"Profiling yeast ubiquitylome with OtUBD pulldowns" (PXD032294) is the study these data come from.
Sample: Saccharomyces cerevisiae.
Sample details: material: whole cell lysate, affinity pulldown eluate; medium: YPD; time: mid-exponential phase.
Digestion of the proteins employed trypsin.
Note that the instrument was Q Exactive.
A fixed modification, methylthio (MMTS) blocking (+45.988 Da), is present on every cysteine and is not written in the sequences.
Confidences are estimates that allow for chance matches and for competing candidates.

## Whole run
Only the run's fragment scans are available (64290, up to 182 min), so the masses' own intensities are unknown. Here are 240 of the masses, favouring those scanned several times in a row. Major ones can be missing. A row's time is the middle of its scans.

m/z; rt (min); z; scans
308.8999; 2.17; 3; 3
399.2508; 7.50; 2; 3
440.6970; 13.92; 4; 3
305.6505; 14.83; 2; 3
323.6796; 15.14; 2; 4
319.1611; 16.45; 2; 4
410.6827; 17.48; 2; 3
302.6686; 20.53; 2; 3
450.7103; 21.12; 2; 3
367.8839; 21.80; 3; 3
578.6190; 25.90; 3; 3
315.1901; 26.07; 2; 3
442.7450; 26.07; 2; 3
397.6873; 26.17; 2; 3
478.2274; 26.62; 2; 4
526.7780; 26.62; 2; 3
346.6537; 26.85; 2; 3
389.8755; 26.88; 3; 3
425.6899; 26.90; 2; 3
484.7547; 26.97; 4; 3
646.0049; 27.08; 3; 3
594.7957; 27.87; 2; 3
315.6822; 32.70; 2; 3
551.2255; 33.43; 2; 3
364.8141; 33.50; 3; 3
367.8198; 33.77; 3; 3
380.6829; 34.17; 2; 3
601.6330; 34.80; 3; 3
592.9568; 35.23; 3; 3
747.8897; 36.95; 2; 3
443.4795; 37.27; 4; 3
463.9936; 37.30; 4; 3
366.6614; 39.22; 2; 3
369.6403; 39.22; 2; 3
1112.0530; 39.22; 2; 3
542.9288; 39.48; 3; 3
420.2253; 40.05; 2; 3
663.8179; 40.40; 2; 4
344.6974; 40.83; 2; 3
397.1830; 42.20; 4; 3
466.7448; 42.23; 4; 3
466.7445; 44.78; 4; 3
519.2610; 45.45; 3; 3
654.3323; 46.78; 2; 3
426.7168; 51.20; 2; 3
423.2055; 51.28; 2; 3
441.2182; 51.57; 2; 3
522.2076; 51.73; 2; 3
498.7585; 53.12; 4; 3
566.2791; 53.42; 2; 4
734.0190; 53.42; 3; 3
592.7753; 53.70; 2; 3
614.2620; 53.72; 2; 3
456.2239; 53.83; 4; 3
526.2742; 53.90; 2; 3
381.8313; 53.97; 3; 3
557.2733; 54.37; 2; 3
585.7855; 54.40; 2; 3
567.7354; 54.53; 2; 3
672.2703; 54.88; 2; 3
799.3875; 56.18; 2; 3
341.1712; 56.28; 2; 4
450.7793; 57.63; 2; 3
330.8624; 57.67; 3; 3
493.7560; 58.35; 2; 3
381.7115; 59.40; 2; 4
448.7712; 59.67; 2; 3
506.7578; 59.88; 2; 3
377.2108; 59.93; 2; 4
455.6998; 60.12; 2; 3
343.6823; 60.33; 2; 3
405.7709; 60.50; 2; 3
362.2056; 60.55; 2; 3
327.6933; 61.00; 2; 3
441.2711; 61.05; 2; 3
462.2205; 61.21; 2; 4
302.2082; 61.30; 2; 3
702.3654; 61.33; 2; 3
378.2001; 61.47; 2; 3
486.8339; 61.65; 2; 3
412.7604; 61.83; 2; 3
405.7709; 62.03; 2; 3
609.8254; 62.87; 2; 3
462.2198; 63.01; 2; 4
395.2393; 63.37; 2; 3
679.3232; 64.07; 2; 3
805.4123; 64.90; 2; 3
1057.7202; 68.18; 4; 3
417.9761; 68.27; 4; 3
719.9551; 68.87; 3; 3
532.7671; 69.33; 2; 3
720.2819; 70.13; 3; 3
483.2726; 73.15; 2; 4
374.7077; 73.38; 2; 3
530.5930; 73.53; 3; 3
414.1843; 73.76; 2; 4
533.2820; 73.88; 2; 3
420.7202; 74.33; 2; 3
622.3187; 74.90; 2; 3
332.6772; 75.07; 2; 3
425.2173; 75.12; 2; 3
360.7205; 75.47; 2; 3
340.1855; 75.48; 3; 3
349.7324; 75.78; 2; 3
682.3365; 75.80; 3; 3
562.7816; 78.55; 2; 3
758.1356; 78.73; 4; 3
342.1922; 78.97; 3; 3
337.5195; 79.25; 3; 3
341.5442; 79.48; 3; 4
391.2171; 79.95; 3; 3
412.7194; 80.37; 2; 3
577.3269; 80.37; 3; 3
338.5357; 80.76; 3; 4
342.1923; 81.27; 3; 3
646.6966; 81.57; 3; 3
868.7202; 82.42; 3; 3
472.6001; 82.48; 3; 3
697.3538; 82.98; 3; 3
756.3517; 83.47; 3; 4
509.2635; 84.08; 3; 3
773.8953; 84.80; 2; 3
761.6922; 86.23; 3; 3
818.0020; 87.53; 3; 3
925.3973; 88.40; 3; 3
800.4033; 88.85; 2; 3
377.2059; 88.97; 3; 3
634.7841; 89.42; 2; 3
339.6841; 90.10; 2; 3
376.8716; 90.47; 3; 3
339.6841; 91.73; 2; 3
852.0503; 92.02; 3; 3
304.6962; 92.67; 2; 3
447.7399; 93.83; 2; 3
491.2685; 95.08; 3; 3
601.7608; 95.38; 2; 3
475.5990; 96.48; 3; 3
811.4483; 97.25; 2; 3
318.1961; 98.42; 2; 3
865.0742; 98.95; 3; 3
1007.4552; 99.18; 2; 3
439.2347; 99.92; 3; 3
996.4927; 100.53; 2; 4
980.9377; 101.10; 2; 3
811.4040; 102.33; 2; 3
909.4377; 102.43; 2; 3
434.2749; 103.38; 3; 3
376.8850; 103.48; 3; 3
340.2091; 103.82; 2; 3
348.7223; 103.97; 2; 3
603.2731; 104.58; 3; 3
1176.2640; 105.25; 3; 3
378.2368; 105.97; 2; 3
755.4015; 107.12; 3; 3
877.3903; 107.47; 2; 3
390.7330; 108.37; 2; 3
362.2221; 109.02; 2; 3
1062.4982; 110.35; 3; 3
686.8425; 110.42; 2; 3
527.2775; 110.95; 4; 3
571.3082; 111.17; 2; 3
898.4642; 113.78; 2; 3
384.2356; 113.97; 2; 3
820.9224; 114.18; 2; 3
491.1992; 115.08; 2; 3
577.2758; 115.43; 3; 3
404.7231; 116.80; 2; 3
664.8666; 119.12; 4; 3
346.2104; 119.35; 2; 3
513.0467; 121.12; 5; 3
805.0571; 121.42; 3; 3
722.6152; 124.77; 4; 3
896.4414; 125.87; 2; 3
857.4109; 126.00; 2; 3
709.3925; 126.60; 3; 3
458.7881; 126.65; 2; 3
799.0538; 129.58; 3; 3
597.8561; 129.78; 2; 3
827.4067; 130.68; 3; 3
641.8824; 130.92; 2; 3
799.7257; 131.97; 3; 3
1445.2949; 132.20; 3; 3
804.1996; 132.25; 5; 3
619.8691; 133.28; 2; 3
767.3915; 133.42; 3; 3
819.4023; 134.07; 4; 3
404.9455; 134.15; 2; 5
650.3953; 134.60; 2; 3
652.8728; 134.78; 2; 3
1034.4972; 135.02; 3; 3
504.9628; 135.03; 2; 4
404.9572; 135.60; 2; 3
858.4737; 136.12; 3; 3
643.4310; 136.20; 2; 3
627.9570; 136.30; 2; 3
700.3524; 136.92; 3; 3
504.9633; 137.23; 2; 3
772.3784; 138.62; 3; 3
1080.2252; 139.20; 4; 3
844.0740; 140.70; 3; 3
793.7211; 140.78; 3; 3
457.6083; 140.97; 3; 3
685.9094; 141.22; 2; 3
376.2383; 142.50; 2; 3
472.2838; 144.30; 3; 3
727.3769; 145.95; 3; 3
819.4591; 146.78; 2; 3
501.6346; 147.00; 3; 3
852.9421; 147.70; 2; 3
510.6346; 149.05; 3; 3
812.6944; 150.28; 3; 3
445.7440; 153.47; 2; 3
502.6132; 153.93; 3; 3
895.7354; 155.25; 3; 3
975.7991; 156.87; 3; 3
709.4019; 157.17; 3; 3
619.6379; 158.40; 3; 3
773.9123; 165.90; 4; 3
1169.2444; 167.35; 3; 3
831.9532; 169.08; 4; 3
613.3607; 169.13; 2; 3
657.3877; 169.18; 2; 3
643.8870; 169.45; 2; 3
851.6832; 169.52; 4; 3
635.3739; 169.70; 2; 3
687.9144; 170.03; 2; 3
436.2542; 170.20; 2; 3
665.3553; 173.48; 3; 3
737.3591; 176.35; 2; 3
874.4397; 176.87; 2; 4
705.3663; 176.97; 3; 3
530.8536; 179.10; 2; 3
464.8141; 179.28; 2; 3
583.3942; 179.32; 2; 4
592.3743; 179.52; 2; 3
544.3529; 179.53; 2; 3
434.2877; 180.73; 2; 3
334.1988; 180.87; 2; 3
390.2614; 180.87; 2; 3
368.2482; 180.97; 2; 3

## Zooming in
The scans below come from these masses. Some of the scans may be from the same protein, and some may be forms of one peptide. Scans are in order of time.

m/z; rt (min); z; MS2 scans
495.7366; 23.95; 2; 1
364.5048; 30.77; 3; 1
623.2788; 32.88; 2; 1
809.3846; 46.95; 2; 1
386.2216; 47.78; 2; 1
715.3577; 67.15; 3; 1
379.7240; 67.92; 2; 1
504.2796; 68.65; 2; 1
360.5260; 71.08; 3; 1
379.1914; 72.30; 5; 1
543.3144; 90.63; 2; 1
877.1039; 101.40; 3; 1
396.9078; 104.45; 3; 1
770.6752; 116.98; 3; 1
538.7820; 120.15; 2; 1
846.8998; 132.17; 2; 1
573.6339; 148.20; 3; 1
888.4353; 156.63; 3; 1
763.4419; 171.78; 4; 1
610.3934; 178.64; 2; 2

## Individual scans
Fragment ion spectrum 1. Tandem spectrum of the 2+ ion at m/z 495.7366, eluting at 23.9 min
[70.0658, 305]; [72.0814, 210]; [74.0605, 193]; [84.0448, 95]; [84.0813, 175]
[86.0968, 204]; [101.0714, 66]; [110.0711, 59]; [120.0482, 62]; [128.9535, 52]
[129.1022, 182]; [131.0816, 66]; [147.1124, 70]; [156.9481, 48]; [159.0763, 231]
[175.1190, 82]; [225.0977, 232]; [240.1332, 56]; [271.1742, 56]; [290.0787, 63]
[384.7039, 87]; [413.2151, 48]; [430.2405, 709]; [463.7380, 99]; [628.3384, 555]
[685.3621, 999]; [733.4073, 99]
Peptide candidates:
1. TGM[Oxidation]GPTPTGR (0.99)
Matched peaks: 175.1190 is y1 +R; 430.2405 is y4 +PTG; 628.3384 is y6 +PT; 685.3621 is y7 +G; 159.0763 is b2 +TG; 413.2151 is y4-NH3; 74.0605 is a1; 131.0816 is a2; 463.7380 is precursor-CH4SO^2+; 70.0658 is P immonium

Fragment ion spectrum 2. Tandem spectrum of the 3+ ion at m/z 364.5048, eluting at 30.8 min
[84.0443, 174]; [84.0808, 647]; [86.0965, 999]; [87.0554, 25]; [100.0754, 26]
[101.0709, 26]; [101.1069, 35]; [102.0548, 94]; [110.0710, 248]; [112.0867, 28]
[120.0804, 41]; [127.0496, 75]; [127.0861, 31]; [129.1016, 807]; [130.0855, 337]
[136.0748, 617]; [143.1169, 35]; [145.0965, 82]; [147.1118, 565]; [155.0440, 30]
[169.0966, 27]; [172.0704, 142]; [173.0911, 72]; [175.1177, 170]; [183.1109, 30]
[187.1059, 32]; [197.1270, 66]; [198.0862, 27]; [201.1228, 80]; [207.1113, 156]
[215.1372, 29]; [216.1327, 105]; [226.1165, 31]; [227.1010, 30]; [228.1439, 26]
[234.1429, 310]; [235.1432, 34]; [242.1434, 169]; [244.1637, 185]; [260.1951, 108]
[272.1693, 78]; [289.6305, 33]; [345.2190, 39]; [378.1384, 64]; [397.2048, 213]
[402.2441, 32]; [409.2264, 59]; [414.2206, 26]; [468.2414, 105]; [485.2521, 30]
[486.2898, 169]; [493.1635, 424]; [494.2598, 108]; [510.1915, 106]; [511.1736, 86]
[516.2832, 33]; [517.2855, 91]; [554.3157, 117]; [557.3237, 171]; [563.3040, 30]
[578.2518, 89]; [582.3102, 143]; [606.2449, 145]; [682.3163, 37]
Peptide candidates:
1. EEHDIAYSK (0.95)
Matched peaks: 147.1118 is y1 +K; 234.1429 is y2 +S; 397.2048 is y3 +Y; 468.2414 is y4 +A; 511.1736 is b4; 129.1016 is y1-H2O; 130.0855 is y1-NH3; 216.1327 is y2-H2O; 378.1384 is b3-H2O; 493.1635 is b4-H2O; 606.2449 is b5-H2O; 102.0548 is a1; 84.0443 is E-H2O immonium; 84.0808 is K-NH3 immonium; 86.0965 is L/I immonium; 101.1069 is K immonium; 110.0710 is H immonium; 136.0748 is Y immonium

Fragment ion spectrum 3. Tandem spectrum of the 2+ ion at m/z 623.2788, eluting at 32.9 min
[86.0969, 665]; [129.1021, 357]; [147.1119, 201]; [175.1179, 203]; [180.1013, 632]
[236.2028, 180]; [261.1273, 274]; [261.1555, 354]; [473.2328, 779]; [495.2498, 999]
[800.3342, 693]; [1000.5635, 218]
Peptide candidates:
1. LM[Oxidation]ANPDDPDNK (0.90)
Matched peaks: 147.1119 is y1 +K; 261.1555 is y2 +N; 473.2328 is y4 +PD; 800.3342 is y7 +PDD; 261.1273 is b2 +LM[Oxidation]; 129.1021 is y1-H2O; 86.0969 is L/I immonium

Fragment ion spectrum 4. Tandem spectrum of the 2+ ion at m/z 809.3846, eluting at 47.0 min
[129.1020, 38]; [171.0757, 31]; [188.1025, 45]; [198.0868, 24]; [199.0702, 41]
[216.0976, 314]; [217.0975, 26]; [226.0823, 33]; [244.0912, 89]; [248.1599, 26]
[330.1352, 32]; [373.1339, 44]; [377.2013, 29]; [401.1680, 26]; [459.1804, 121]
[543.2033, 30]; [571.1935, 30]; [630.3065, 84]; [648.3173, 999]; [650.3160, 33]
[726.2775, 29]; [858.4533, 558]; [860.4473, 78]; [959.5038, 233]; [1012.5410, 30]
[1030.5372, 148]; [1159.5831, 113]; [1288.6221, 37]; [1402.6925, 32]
Peptide candidates:
1. NTNEEATPIPSSETK (0.99)
Matched peaks: 248.1599 is y2 +TK; 377.2013 is y3 +E; 648.3173 is y6 +PSS; 858.4533 is y8 +PI; 959.5038 is y9 +T; 1030.5372 is y10 +A; 1159.5831 is y11 +E; 1288.6221 is y12 +E; 216.0976 is b2 +NT; 330.1352 is b3 +N; 459.1804 is b4 +E; 129.1020 is y1-H2O; 630.3065 is y6-H2O; 198.0868 is b2-H2O; 199.0702 is b2-NH3; 571.1935 is b5-NH3; 188.1025 is a2; 226.0823 is int. NE-H2O; 244.0912 is int. NE; 373.1339 is int. NEE; 401.1680 is int. PSSE

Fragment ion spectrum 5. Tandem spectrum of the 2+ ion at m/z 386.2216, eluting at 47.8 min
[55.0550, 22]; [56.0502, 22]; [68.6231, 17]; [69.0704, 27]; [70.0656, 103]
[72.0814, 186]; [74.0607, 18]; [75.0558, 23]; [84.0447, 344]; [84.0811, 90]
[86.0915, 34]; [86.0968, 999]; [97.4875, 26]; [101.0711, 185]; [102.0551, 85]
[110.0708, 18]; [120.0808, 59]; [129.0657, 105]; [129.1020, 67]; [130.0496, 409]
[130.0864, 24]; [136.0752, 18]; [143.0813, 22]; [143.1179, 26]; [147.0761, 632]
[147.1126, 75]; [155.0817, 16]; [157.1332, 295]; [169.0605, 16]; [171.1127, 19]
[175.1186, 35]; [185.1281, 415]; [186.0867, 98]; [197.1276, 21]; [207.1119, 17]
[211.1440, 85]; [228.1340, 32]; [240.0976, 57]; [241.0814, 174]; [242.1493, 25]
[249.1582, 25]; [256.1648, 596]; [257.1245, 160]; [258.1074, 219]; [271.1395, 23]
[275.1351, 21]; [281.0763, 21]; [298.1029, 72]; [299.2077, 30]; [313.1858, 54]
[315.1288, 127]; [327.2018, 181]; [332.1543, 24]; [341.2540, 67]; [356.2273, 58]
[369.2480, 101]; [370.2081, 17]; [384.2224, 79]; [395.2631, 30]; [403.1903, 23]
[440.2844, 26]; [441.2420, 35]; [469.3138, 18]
Peptide candidates:
1. IAALAGQQ (0.99)
Matched peaks: 147.0761 is y1 +Q; 275.1351 is y2 +Q; 332.1543 is y3 +G; 403.1903 is y4 +A; 185.1281 is b2 +IA; 256.1648 is b3 +A; 369.2480 is b4 +L; 440.2844 is b5 +A; 129.0657 is y1-H2O; 130.0496 is y1-NH3; 257.1245 is y2-H2O; 258.1074 is y2-NH3; 315.1288 is y3-NH3; 157.1332 is a2; 341.2540 is a4; 143.0813 is int. AA; 186.0867 is int. GQ; 242.1493 is int. LAG; 313.1858 is int. ALAG; 327.2018 is int. AALA; 370.2081 is int. LAGQ; 84.0447 is Q-NH3 immonium; 86.0968 is L/I immonium; 101.0711 is Q immonium

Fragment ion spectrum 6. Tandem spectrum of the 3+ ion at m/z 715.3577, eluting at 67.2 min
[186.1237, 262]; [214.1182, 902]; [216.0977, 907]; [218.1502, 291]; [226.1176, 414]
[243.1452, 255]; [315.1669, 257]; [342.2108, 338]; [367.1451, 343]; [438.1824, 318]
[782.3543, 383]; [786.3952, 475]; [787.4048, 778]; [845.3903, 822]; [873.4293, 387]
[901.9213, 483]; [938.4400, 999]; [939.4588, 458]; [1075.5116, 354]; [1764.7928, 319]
Peptide candidates:
1. KNVIAETGAGQHGVATATACAK (0.90)
Matched peaks: 218.1502 is y2 +AK; 367.1451 is y3 +C; 438.1824 is y4 +A; 782.3543 is y8; 938.4400 is y10 +GV; 1075.5116 is y11 +H; 845.3903 is y18^2+; 901.9213 is y19^2+ +I; 243.1452 is b2 +KN; 342.2108 is b3 +V; 226.1176 is b2-NH3; 186.1237 is int. NV-CO; 214.1182 is int. NV

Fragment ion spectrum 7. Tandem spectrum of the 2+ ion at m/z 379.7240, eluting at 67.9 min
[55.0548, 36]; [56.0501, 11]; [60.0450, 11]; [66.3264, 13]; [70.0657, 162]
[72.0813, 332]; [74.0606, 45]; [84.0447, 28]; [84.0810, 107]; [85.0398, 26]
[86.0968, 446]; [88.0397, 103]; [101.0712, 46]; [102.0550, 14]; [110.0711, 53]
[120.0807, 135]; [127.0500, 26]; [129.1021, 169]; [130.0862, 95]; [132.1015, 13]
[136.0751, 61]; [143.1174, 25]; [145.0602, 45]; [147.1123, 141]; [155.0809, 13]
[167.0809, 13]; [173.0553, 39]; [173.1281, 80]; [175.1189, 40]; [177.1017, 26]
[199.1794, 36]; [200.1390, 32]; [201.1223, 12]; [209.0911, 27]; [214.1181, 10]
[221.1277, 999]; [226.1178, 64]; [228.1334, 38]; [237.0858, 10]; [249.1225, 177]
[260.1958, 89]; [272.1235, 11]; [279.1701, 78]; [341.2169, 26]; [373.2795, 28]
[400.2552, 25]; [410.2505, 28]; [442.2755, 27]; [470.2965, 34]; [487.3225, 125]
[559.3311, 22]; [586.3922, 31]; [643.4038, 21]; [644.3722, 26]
Peptide candidates:
1. DGVNLLK (0.99)
Matched peaks: 147.1123 is y1 +K; 260.1958 is y2 +L; 373.2795 is y3 +L; 487.3225 is y4 +N; 586.3922 is y5 +V; 173.0553 is b2 +DG; 272.1235 is b3 +V; 129.1021 is y1-H2O; 130.0862 is y1-NH3; 470.2965 is y4-NH3; 88.0397 is a1; 145.0602 is a2; 341.2169 is int. NLL; 72.0813 is V immonium; 84.0810 is K-NH3 immonium; 86.0968 is L/I immonium

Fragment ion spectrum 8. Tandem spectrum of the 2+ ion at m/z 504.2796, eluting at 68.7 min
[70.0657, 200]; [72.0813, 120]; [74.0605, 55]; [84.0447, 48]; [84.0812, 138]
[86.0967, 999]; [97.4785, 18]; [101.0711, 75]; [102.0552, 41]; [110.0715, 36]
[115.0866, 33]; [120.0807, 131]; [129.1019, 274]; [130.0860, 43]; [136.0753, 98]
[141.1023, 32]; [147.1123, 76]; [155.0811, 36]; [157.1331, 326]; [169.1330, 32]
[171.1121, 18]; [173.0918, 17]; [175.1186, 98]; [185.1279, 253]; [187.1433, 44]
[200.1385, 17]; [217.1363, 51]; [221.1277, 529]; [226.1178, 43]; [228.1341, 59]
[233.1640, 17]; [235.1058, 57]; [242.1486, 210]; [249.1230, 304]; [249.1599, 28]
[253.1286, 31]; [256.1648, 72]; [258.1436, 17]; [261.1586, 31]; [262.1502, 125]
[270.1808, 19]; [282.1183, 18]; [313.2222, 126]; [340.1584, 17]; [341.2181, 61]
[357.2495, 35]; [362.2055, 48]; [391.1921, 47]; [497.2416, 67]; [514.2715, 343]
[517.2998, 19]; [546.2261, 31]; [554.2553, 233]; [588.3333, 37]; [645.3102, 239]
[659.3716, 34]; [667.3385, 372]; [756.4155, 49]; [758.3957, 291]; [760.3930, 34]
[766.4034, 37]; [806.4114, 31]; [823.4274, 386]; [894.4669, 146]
Peptide candidates:
1. LAGVLYESR (0.99)
Matched peaks: 175.1186 is y1 +R; 262.1502 is y2 +S; 391.1921 is y3 +E; 554.2553 is y4 +Y; 667.3385 is y5 +L; 766.4034 is y6 +V; 823.4274 is y7 +G; 894.4669 is y8 +A; 185.1279 is b2 +LA; 242.1486 is b3 +G; 341.2181 is b4 +V; 157.1331 is a2; 313.2222 is a4; 228.1341 is int. AGV; 270.1808 is int. GVL; 72.0813 is V immonium; 84.0447 is E-H2O immonium; 86.0967 is L/I immonium; 102.0552 is E immonium; 136.0753 is Y immonium
Likely co-fragmented peptide: SGHYTPIPAGSSPLK (3+, m/z 504.60): 147.1123 is y1; 282.1183 is b3; 357.2495 is y3; 546.2261 is b5; 588.3333 is y6; 659.3716 is y7

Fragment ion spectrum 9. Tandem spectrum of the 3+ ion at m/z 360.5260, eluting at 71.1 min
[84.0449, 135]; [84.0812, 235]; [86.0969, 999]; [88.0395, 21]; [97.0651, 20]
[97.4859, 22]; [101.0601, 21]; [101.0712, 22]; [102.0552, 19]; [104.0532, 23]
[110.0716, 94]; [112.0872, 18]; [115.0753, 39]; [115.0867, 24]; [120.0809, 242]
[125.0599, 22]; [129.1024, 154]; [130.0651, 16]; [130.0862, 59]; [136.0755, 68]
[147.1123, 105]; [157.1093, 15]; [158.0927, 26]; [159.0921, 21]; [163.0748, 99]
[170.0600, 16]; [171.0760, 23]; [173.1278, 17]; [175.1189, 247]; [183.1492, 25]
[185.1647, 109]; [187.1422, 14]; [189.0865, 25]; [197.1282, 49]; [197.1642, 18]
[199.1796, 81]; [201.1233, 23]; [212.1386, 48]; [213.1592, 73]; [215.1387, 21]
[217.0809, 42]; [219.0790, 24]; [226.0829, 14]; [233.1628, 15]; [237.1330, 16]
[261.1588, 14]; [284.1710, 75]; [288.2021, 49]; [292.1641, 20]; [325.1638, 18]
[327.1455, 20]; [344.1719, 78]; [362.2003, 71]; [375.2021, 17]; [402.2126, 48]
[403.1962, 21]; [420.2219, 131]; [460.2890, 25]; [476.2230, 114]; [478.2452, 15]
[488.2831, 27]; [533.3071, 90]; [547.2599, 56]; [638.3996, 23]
Peptide candidates:
1. KYQLADWR (0.99)
Matched peaks: 175.1189 is y1 +R; 476.2230 is y3 +DW; 547.2599 is y4 +A; 292.1641 is b2 +KY; 420.2219 is b3 +Q; 533.3071 is b4 +L; 157.1093 is y1-H2O; 158.0927 is y1-NH3; 344.1719 is y2-NH3; 402.2126 is b3-H2O; 403.1962 is b3-NH3; 84.0449 is Q-NH3 immonium; 84.0812 is K-NH3 immonium; 86.0969 is L/I immonium; 88.0395 is D immonium; 101.0712 is Q immonium; 112.0872 is R-NH3 immonium; 136.0755 is Y immonium; 159.0921 is W immonium

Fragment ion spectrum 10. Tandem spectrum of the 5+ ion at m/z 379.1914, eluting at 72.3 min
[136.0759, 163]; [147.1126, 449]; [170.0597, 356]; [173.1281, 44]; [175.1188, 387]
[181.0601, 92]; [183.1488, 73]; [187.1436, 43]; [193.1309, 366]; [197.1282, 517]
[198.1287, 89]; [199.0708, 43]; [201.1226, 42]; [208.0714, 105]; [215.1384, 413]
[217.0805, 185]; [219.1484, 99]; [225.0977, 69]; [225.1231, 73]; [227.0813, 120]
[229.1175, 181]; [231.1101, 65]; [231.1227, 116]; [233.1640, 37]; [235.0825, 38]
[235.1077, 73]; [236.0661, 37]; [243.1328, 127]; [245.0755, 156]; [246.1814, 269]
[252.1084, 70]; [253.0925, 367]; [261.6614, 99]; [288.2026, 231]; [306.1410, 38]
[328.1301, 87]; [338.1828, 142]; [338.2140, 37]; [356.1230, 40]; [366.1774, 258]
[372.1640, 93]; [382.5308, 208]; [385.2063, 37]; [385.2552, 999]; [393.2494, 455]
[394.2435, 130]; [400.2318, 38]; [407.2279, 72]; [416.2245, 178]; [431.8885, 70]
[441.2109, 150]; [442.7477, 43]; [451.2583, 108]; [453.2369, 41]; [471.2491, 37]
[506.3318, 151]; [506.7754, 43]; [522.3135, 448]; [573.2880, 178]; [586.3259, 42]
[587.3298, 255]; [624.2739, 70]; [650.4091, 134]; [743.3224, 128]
Peptide candidates:
1. EILDEFDENHKHPIR (0.99)
Matched peaks: 175.1188 is y1 +R; 288.2026 is y2 +I; 385.2552 is y3 +P; 193.1309 is y3^2+; 522.3135 is y4 +H; 261.6614 is y4^2+; 650.4091 is y5 +K; 451.2583 is y7^2+ +NH; 573.2880 is y9^2+ +DE; 382.5308 is y9^3+; 243.1328 is b2 +EI; 471.2491 is b4 +LD; 442.7477 is y7-NH3^2+; 506.7754 is y8-H2O^2+; 225.1231 is b2-H2O; 453.2369 is b4-H2O; 215.1384 is a2

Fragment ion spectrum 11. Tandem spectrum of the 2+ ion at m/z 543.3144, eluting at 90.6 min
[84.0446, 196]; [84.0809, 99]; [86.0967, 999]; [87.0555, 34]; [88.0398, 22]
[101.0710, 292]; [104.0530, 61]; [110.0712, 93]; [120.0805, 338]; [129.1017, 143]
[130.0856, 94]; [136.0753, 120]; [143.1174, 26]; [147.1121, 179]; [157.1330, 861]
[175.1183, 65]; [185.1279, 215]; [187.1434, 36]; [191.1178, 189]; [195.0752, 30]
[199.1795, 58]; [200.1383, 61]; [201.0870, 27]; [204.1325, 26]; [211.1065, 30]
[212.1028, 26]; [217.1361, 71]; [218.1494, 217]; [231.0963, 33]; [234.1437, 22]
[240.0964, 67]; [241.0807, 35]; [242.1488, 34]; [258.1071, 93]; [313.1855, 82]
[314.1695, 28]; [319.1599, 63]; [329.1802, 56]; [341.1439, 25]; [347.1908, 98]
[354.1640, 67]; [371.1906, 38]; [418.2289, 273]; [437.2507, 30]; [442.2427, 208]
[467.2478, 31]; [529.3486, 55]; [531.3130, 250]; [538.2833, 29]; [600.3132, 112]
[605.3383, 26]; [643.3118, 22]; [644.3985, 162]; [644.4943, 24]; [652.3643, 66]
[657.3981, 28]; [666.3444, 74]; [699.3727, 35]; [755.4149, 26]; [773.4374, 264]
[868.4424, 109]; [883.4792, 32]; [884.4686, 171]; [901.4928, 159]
Peptide candidates:
1. AIQEILAEAK (0.99)
Matched peaks: 147.1121 is y1 +K; 218.1494 is y2 +A; 347.1908 is y3 +E; 418.2289 is y4 +A; 531.3130 is y5 +L; 644.3985 is y6 +I; 773.4374 is y7 +E; 901.4928 is y8 +Q; 185.1279 is b2 +AI; 313.1855 is b3 +Q; 129.1017 is y1-H2O; 130.0856 is y1-NH3; 200.1383 is y2-H2O; 329.1802 is y3-H2O; 883.4792 is y8-H2O; 884.4686 is y8-NH3; 442.2427 is y8-H2O^2+; 538.2833 is b5-NH3; 157.1330 is a2; 201.0870 is int. AE; 240.0964 is int. QE-H2O; 242.1488 is int. IQ; 258.1071 is int. QE; 314.1695 is int. LAE; 371.1906 is int. IQE; 84.0446 is E-H2O immonium; 84.0809 is K-NH3 immonium; 86.0967 is L/I immonium; 101.0710 is Q immonium

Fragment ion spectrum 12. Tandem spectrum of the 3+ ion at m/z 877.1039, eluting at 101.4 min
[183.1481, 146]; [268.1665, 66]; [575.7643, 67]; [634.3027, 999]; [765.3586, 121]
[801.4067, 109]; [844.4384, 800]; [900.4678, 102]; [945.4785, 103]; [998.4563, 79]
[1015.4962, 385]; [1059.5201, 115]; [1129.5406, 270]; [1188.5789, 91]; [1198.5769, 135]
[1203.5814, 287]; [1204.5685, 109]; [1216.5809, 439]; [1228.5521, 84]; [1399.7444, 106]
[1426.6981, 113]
Peptide candidates:
1. STLLRDDVDNSPLGSNTPLPSSESK (0.90)
Matched peaks: 634.3027 is y6; 844.4384 is y8 +PL; 945.4785 is y9 +T; 1059.5201 is y10 +N; 1203.5814 is y12 +GS; 801.4067 is b7; 900.4678 is b8 +V; 1015.4962 is b9 +D; 1129.5406 is b10 +N; 1216.5809 is b11 +S; 1426.6981 is b13 +PL; 1198.5769 is b23^2+; 998.4563 is b9-NH3; 1188.5789 is a11; 268.1665 is int. PLG

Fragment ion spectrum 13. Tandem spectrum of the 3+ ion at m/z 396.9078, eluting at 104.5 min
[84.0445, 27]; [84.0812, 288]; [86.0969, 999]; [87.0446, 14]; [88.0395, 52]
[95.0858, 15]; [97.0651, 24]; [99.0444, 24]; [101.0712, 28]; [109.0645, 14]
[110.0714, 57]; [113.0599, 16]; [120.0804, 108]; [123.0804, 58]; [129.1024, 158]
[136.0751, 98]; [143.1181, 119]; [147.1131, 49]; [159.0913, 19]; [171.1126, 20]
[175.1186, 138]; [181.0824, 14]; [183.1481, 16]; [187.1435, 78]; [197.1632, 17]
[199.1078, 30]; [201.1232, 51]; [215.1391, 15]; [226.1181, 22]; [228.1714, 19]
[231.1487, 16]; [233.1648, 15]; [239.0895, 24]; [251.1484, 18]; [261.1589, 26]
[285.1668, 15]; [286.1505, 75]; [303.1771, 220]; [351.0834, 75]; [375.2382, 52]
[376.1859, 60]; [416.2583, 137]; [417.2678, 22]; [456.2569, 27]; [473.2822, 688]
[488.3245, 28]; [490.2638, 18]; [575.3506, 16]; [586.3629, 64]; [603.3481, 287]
Peptide candidates:
1. KVFLDIGLQR (0.99)
Matched peaks: 175.1186 is y1 +R; 303.1771 is y2 +Q; 416.2583 is y3 +L; 473.2822 is y4 +G; 586.3629 is y5 +I; 228.1714 is b2 +KV; 375.2382 is b3 +F; 488.3245 is b4 +L; 603.3481 is b5 +D; 285.1668 is y2-H2O; 286.1505 is y2-NH3; 456.2569 is y4-NH3; 575.3506 is a5; 143.1181 is int. IG-CO; 171.1126 is int. IG; 233.1648 is int. FL-CO; 261.1589 is int. FL; 376.1859 is int. FLD; 84.0445 is Q-NH3 immonium; 84.0812 is K-NH3 immonium; 86.0969 is L/I immonium; 88.0395 is D immonium; 101.0712 is Q immonium; 120.0804 is F immonium

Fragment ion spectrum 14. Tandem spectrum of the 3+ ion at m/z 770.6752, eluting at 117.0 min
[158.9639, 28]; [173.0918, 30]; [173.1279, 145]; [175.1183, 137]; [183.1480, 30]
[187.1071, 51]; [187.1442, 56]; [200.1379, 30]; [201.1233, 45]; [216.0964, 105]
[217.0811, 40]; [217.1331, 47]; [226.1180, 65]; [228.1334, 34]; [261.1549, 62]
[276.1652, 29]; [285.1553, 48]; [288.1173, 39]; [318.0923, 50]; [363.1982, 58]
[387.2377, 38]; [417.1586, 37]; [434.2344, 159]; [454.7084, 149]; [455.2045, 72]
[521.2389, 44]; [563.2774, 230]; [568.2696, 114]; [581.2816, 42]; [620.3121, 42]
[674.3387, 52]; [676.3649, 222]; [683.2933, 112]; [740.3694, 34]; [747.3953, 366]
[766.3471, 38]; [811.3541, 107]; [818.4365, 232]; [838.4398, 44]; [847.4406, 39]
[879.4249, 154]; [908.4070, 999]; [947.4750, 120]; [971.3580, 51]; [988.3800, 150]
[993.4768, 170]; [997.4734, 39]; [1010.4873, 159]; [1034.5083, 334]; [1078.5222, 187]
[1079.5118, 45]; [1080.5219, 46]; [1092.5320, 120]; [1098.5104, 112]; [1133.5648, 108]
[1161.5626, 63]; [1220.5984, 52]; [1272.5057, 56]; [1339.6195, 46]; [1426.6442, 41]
Peptide candidates:
1. YGGYNTAM[Oxidation]NPFGIPQDEYTR (0.90)
Matched peaks: 175.1183 is y1 +R; 276.1652 is y2 +T; 568.2696 is y4 +EY; 683.2933 is y5 +D; 811.3541 is y6 +Q; 908.4070 is y7 +P; 454.7084 is y7^2+; 988.3800 is b9; 971.3580 is b9-NH3

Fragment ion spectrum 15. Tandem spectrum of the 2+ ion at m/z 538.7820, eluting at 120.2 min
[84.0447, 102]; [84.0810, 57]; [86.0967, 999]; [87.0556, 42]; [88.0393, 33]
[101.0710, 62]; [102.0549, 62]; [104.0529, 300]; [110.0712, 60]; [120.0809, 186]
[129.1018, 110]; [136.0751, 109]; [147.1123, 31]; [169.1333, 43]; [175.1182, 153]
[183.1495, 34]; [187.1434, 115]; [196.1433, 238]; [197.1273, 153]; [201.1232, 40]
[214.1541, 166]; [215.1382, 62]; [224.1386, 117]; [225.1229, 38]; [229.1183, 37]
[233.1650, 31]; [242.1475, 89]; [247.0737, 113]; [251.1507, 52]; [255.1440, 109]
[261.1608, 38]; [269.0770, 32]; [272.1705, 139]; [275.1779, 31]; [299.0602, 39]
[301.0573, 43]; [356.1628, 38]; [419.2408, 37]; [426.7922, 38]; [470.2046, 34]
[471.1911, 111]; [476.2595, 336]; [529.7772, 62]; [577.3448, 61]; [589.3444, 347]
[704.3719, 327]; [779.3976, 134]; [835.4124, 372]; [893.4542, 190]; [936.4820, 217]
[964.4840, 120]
Peptide candidates:
1. QLMDLGFPR (0.99)
Matched peaks: 175.1182 is y1 +R; 272.1705 is y2 +P; 419.2408 is y3 +F; 476.2595 is y4 +G; 589.3444 is y5 +L; 704.3719 is y6 +D; 835.4124 is y7 +M; 242.1475 is b2 +QL; 255.1440 is y2-NH3; 224.1386 is b2-H2O; 225.1229 is b2-NH3; 356.1628 is b3-NH3; 470.2046 is b4-H2O; 471.1911 is b4-NH3; 101.0710 is a1; 214.1541 is a2; 529.7772 is precursor-H2O^2+; 201.1232 is int. DL-CO; 229.1183 is int. DL; 247.0737 is int. MD; 84.0447 is Q-NH3 immonium; 86.0967 is L/I immonium; 88.0393 is D immonium; 104.0529 is M immonium; 120.0809 is F immonium

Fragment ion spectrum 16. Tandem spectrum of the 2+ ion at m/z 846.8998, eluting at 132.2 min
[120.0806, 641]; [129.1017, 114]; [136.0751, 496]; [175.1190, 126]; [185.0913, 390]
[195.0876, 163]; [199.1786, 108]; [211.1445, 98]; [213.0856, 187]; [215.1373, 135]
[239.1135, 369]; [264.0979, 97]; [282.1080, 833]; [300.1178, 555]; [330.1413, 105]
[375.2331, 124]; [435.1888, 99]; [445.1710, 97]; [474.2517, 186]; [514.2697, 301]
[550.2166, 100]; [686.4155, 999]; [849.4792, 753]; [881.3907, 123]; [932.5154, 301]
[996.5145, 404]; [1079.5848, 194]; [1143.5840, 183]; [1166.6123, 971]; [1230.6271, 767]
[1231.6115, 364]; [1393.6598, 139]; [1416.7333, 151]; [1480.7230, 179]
Peptide candidates:
1. DPSYSFM[Oxidation]YPLTLSR (0.99)
Matched peaks: 175.1190 is y1 +R; 375.2331 is y3 +LS; 686.4155 is y6 +PLT; 849.4792 is y7 +Y; 996.5145 is y8 +M[Oxidation]; 1143.5840 is y9 +F; 1230.6271 is y10 +S; 1393.6598 is y11 +Y; 1480.7230 is y12 +S; 213.0856 is b2 +DP; 300.1178 is b3 +S; 550.2166 is b5 +YS; 932.5154 is y8-CH4SO; 1079.5848 is y9-CH4SO; 1166.6123 is y10-CH4SO; 282.1080 is b3-H2O; 445.1710 is b4-H2O; 185.0913 is a2; 211.1445 is int. PL; 215.1373 is int. LT; 435.1888 is int. PSYS; 120.0806 is F immonium; 136.0751 is Y immonium

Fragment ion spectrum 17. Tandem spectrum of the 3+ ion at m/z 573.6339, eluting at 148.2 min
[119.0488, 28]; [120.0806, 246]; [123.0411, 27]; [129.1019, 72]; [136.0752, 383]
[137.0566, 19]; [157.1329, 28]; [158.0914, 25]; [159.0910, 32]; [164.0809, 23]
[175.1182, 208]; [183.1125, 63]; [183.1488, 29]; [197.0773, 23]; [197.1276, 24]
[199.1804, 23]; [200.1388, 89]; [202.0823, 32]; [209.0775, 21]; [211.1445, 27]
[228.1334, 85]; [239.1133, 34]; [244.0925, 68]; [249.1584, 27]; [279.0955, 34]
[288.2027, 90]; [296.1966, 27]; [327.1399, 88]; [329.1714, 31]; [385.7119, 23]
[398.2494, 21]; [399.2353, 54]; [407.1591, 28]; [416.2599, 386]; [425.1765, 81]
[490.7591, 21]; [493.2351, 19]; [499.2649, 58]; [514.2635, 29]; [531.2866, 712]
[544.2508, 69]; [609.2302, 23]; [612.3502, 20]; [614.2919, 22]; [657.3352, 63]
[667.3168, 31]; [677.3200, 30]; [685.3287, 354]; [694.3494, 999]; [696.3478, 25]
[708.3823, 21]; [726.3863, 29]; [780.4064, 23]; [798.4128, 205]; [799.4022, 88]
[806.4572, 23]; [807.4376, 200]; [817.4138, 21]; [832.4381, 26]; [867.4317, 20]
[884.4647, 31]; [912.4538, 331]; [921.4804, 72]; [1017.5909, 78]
Peptide candidates:
1. ADTHFLLNIYDQLR (0.99)
Matched peaks: 175.1182 is y1 +R; 288.2027 is y2 +L; 416.2599 is y3 +Q; 531.2866 is y4 +D; 694.3494 is y5 +Y; 807.4376 is y6 +I; 921.4804 is y7 +N; 425.1765 is b4; 685.3287 is b6 +FL; 798.4128 is b7 +L; 912.4538 is b8 +N; 158.0914 is y1-NH3; 398.2494 is y3-H2O; 399.2353 is y3-NH3; 514.2635 is y4-NH3; 677.3200 is y5-NH3; 667.3168 is b6-H2O; 780.4064 is b7-H2O; 657.3352 is a6; 884.4647 is a8; 200.1388 is int. LN-CO; 228.1334 is int. LN; 239.1133 is int. TH; 244.0925 is int. DQ; 279.0955 is int. YD; 499.2649 is int. THFL; 120.0806 is F immonium; 136.0752 is Y immonium

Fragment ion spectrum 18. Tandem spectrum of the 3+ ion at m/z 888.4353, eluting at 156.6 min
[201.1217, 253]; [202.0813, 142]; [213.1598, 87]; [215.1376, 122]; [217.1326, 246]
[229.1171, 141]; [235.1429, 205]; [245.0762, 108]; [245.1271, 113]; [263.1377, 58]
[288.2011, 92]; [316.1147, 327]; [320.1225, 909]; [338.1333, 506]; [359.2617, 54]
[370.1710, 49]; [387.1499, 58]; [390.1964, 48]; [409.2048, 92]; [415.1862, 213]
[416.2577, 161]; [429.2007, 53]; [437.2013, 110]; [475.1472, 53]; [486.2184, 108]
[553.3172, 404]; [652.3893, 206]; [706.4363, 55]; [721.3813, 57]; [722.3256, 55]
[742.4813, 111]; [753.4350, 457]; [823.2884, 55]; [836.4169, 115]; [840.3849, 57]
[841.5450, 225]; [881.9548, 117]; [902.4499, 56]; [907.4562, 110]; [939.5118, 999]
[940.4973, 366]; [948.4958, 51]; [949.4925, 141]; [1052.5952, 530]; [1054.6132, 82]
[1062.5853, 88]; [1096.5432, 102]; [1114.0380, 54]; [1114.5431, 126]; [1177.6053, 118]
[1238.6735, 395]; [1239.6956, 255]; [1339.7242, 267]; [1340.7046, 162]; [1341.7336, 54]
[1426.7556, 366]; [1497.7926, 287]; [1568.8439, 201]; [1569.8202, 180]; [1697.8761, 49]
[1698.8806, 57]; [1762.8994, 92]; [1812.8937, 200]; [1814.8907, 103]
Peptide candidates:
1. SSYVSNNVDEAASTWIWTVHQLR (0.99)
Matched peaks: 288.2011 is y2 +LR; 416.2577 is y3 +Q; 553.3172 is y4 +H; 652.3893 is y5 +V; 753.4350 is y6 +T; 939.5118 is y7 +W; 1052.5952 is y8 +I; 1238.6735 is y9 +W; 1339.7242 is y10 +T; 1426.7556 is y11 +S; 1497.7926 is y12 +A; 1568.8439 is y13 +A; 1697.8761 is y14 +E; 1812.8937 is y15 +D; 1114.0380 is y19^2+; 338.1333 is b3 +SSY; 437.2013 is b4 +V; 320.1225 is b3-H2O; 409.2048 is a4; 201.1217 is int. TV; 202.0813 is int. SN; 235.1429 is int. YV-CO; 245.0762 is int. DE; 263.1377 is int. YV; 316.1147 is int. DEA; 387.1499 is int. DEAA; 1114.5431 is y19^2+ iso1; 1698.8806 is y14 iso1

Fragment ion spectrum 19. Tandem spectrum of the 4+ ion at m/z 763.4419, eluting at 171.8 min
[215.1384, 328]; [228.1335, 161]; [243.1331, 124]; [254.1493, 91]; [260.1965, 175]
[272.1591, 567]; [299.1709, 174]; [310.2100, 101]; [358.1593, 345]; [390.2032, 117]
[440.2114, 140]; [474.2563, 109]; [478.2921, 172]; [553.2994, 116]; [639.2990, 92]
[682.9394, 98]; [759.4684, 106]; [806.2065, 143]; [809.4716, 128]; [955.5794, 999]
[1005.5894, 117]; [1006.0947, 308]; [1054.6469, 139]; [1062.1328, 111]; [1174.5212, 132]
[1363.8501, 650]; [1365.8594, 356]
Peptide candidates:
1. SALANLEDIIFEIEKPLVVPVKLEEIK selected as M+1 (0.85)
Matched peaks: 260.1965 is y2 +IK; 955.5794 is y8; 478.2921 is y8^2+; 1054.6469 is y9 +V; 1363.8501 is y12 +PLV; 1005.5894 is y17^2+; 1062.1328 is y18^2+ +I; 272.1591 is b3 +SAL; 254.1493 is b3-H2O; 440.2114 is b5-NH3; 553.2994 is b6-NH3; 215.1384 is int. LE-CO; 228.1335 is int. NL; 243.1331 is int. LE; 299.1709 is int. LAN; 310.2100 is int. PLV; 358.1593 is int. LED; 390.2032 is int. IFE; 1006.0947 is y17^2+ iso1

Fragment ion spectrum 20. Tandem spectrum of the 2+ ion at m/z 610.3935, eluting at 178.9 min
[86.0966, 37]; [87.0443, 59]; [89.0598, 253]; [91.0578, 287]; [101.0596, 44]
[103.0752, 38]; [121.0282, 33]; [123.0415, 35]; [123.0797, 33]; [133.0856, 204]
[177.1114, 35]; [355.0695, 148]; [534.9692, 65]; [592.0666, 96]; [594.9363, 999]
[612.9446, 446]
Peptide candidates: no confident match

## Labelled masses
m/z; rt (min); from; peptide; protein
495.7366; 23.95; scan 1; TGM[Oxidation]GPTPTGR; DDI1
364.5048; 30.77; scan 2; EEHDIAYSK; RRP6
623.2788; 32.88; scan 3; LM[Oxidation]ANPDDPDNK; DDI1
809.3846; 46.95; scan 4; NTNEEATPIPSSETK; RRP6
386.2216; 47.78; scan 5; IAALAGQQ; RPL5
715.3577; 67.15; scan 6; KNVIAETGAGQHGVATATACAK; TRP5
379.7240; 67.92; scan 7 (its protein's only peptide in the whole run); DGVNLLK; ALG14 (rests on one peptide)
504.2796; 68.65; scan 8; LAGVLYESR; RRP6
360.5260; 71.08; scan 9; KYQLADWR; RRP6
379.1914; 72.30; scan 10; EILDEFDENHKHPIR; TRP5
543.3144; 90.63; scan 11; AIQEILAEAK; ENV9
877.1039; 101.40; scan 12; STLLRDDVDNSPLGSNTPLPSSESK; IML1
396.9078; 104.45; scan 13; KVFLDIGLQR; RPL5
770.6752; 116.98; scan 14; YGGYNTAM[Oxidation]NPFGIPQDEYTR; DDI1
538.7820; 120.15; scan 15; QLMDLGFPR; DDI1
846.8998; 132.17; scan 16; DPSYSFM[Oxidation]YPLTLSR; AIM20
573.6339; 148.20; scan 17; ADTHFLLNIYDQLR; RRP6
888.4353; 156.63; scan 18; SSYVSNNVDEAASTWIWTVHQLR; ENV9
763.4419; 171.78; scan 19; SALANLEDIIFEIEKPLVVPVKLEEIK selected as M+1; RRP6
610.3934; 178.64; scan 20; unlabelled; -

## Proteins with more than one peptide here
- Scans 1, 3, 14 and 15: 4 peptides of DNA damage-inducible protein 1 (DDI1, P40087). These scans cover residues 141-171, 368-377 and 397-405 of its 428 residues.
- Scans 2, 4, 8, 9, 17 and 19: 6 peptides of Exosome complex exonuclease RRP6 (RRP6, Q12149). These scans cover residues 343-350, 364-377, 386-394, 514-528, 579-587 and 608-634 of its 733 residues.
- Scans 5 and 13: 2 peptides of Large ribosomal subunit protein uL18 (RPL5, P26321). These scans cover residues 143-152 and 290-297 of its 297 residues.
- Scans 6 and 10: 2 peptides of Tryptophan synthase (TRP5, P00931). These scans cover residues 291-305 and 401-422 of its 707 residues.
- Scans 11 and 18: 2 peptides of Probable oxidoreductase ENV9 (ENV9, Q08651). These scans cover residues 56-65 and 302-324 of its 330 residues.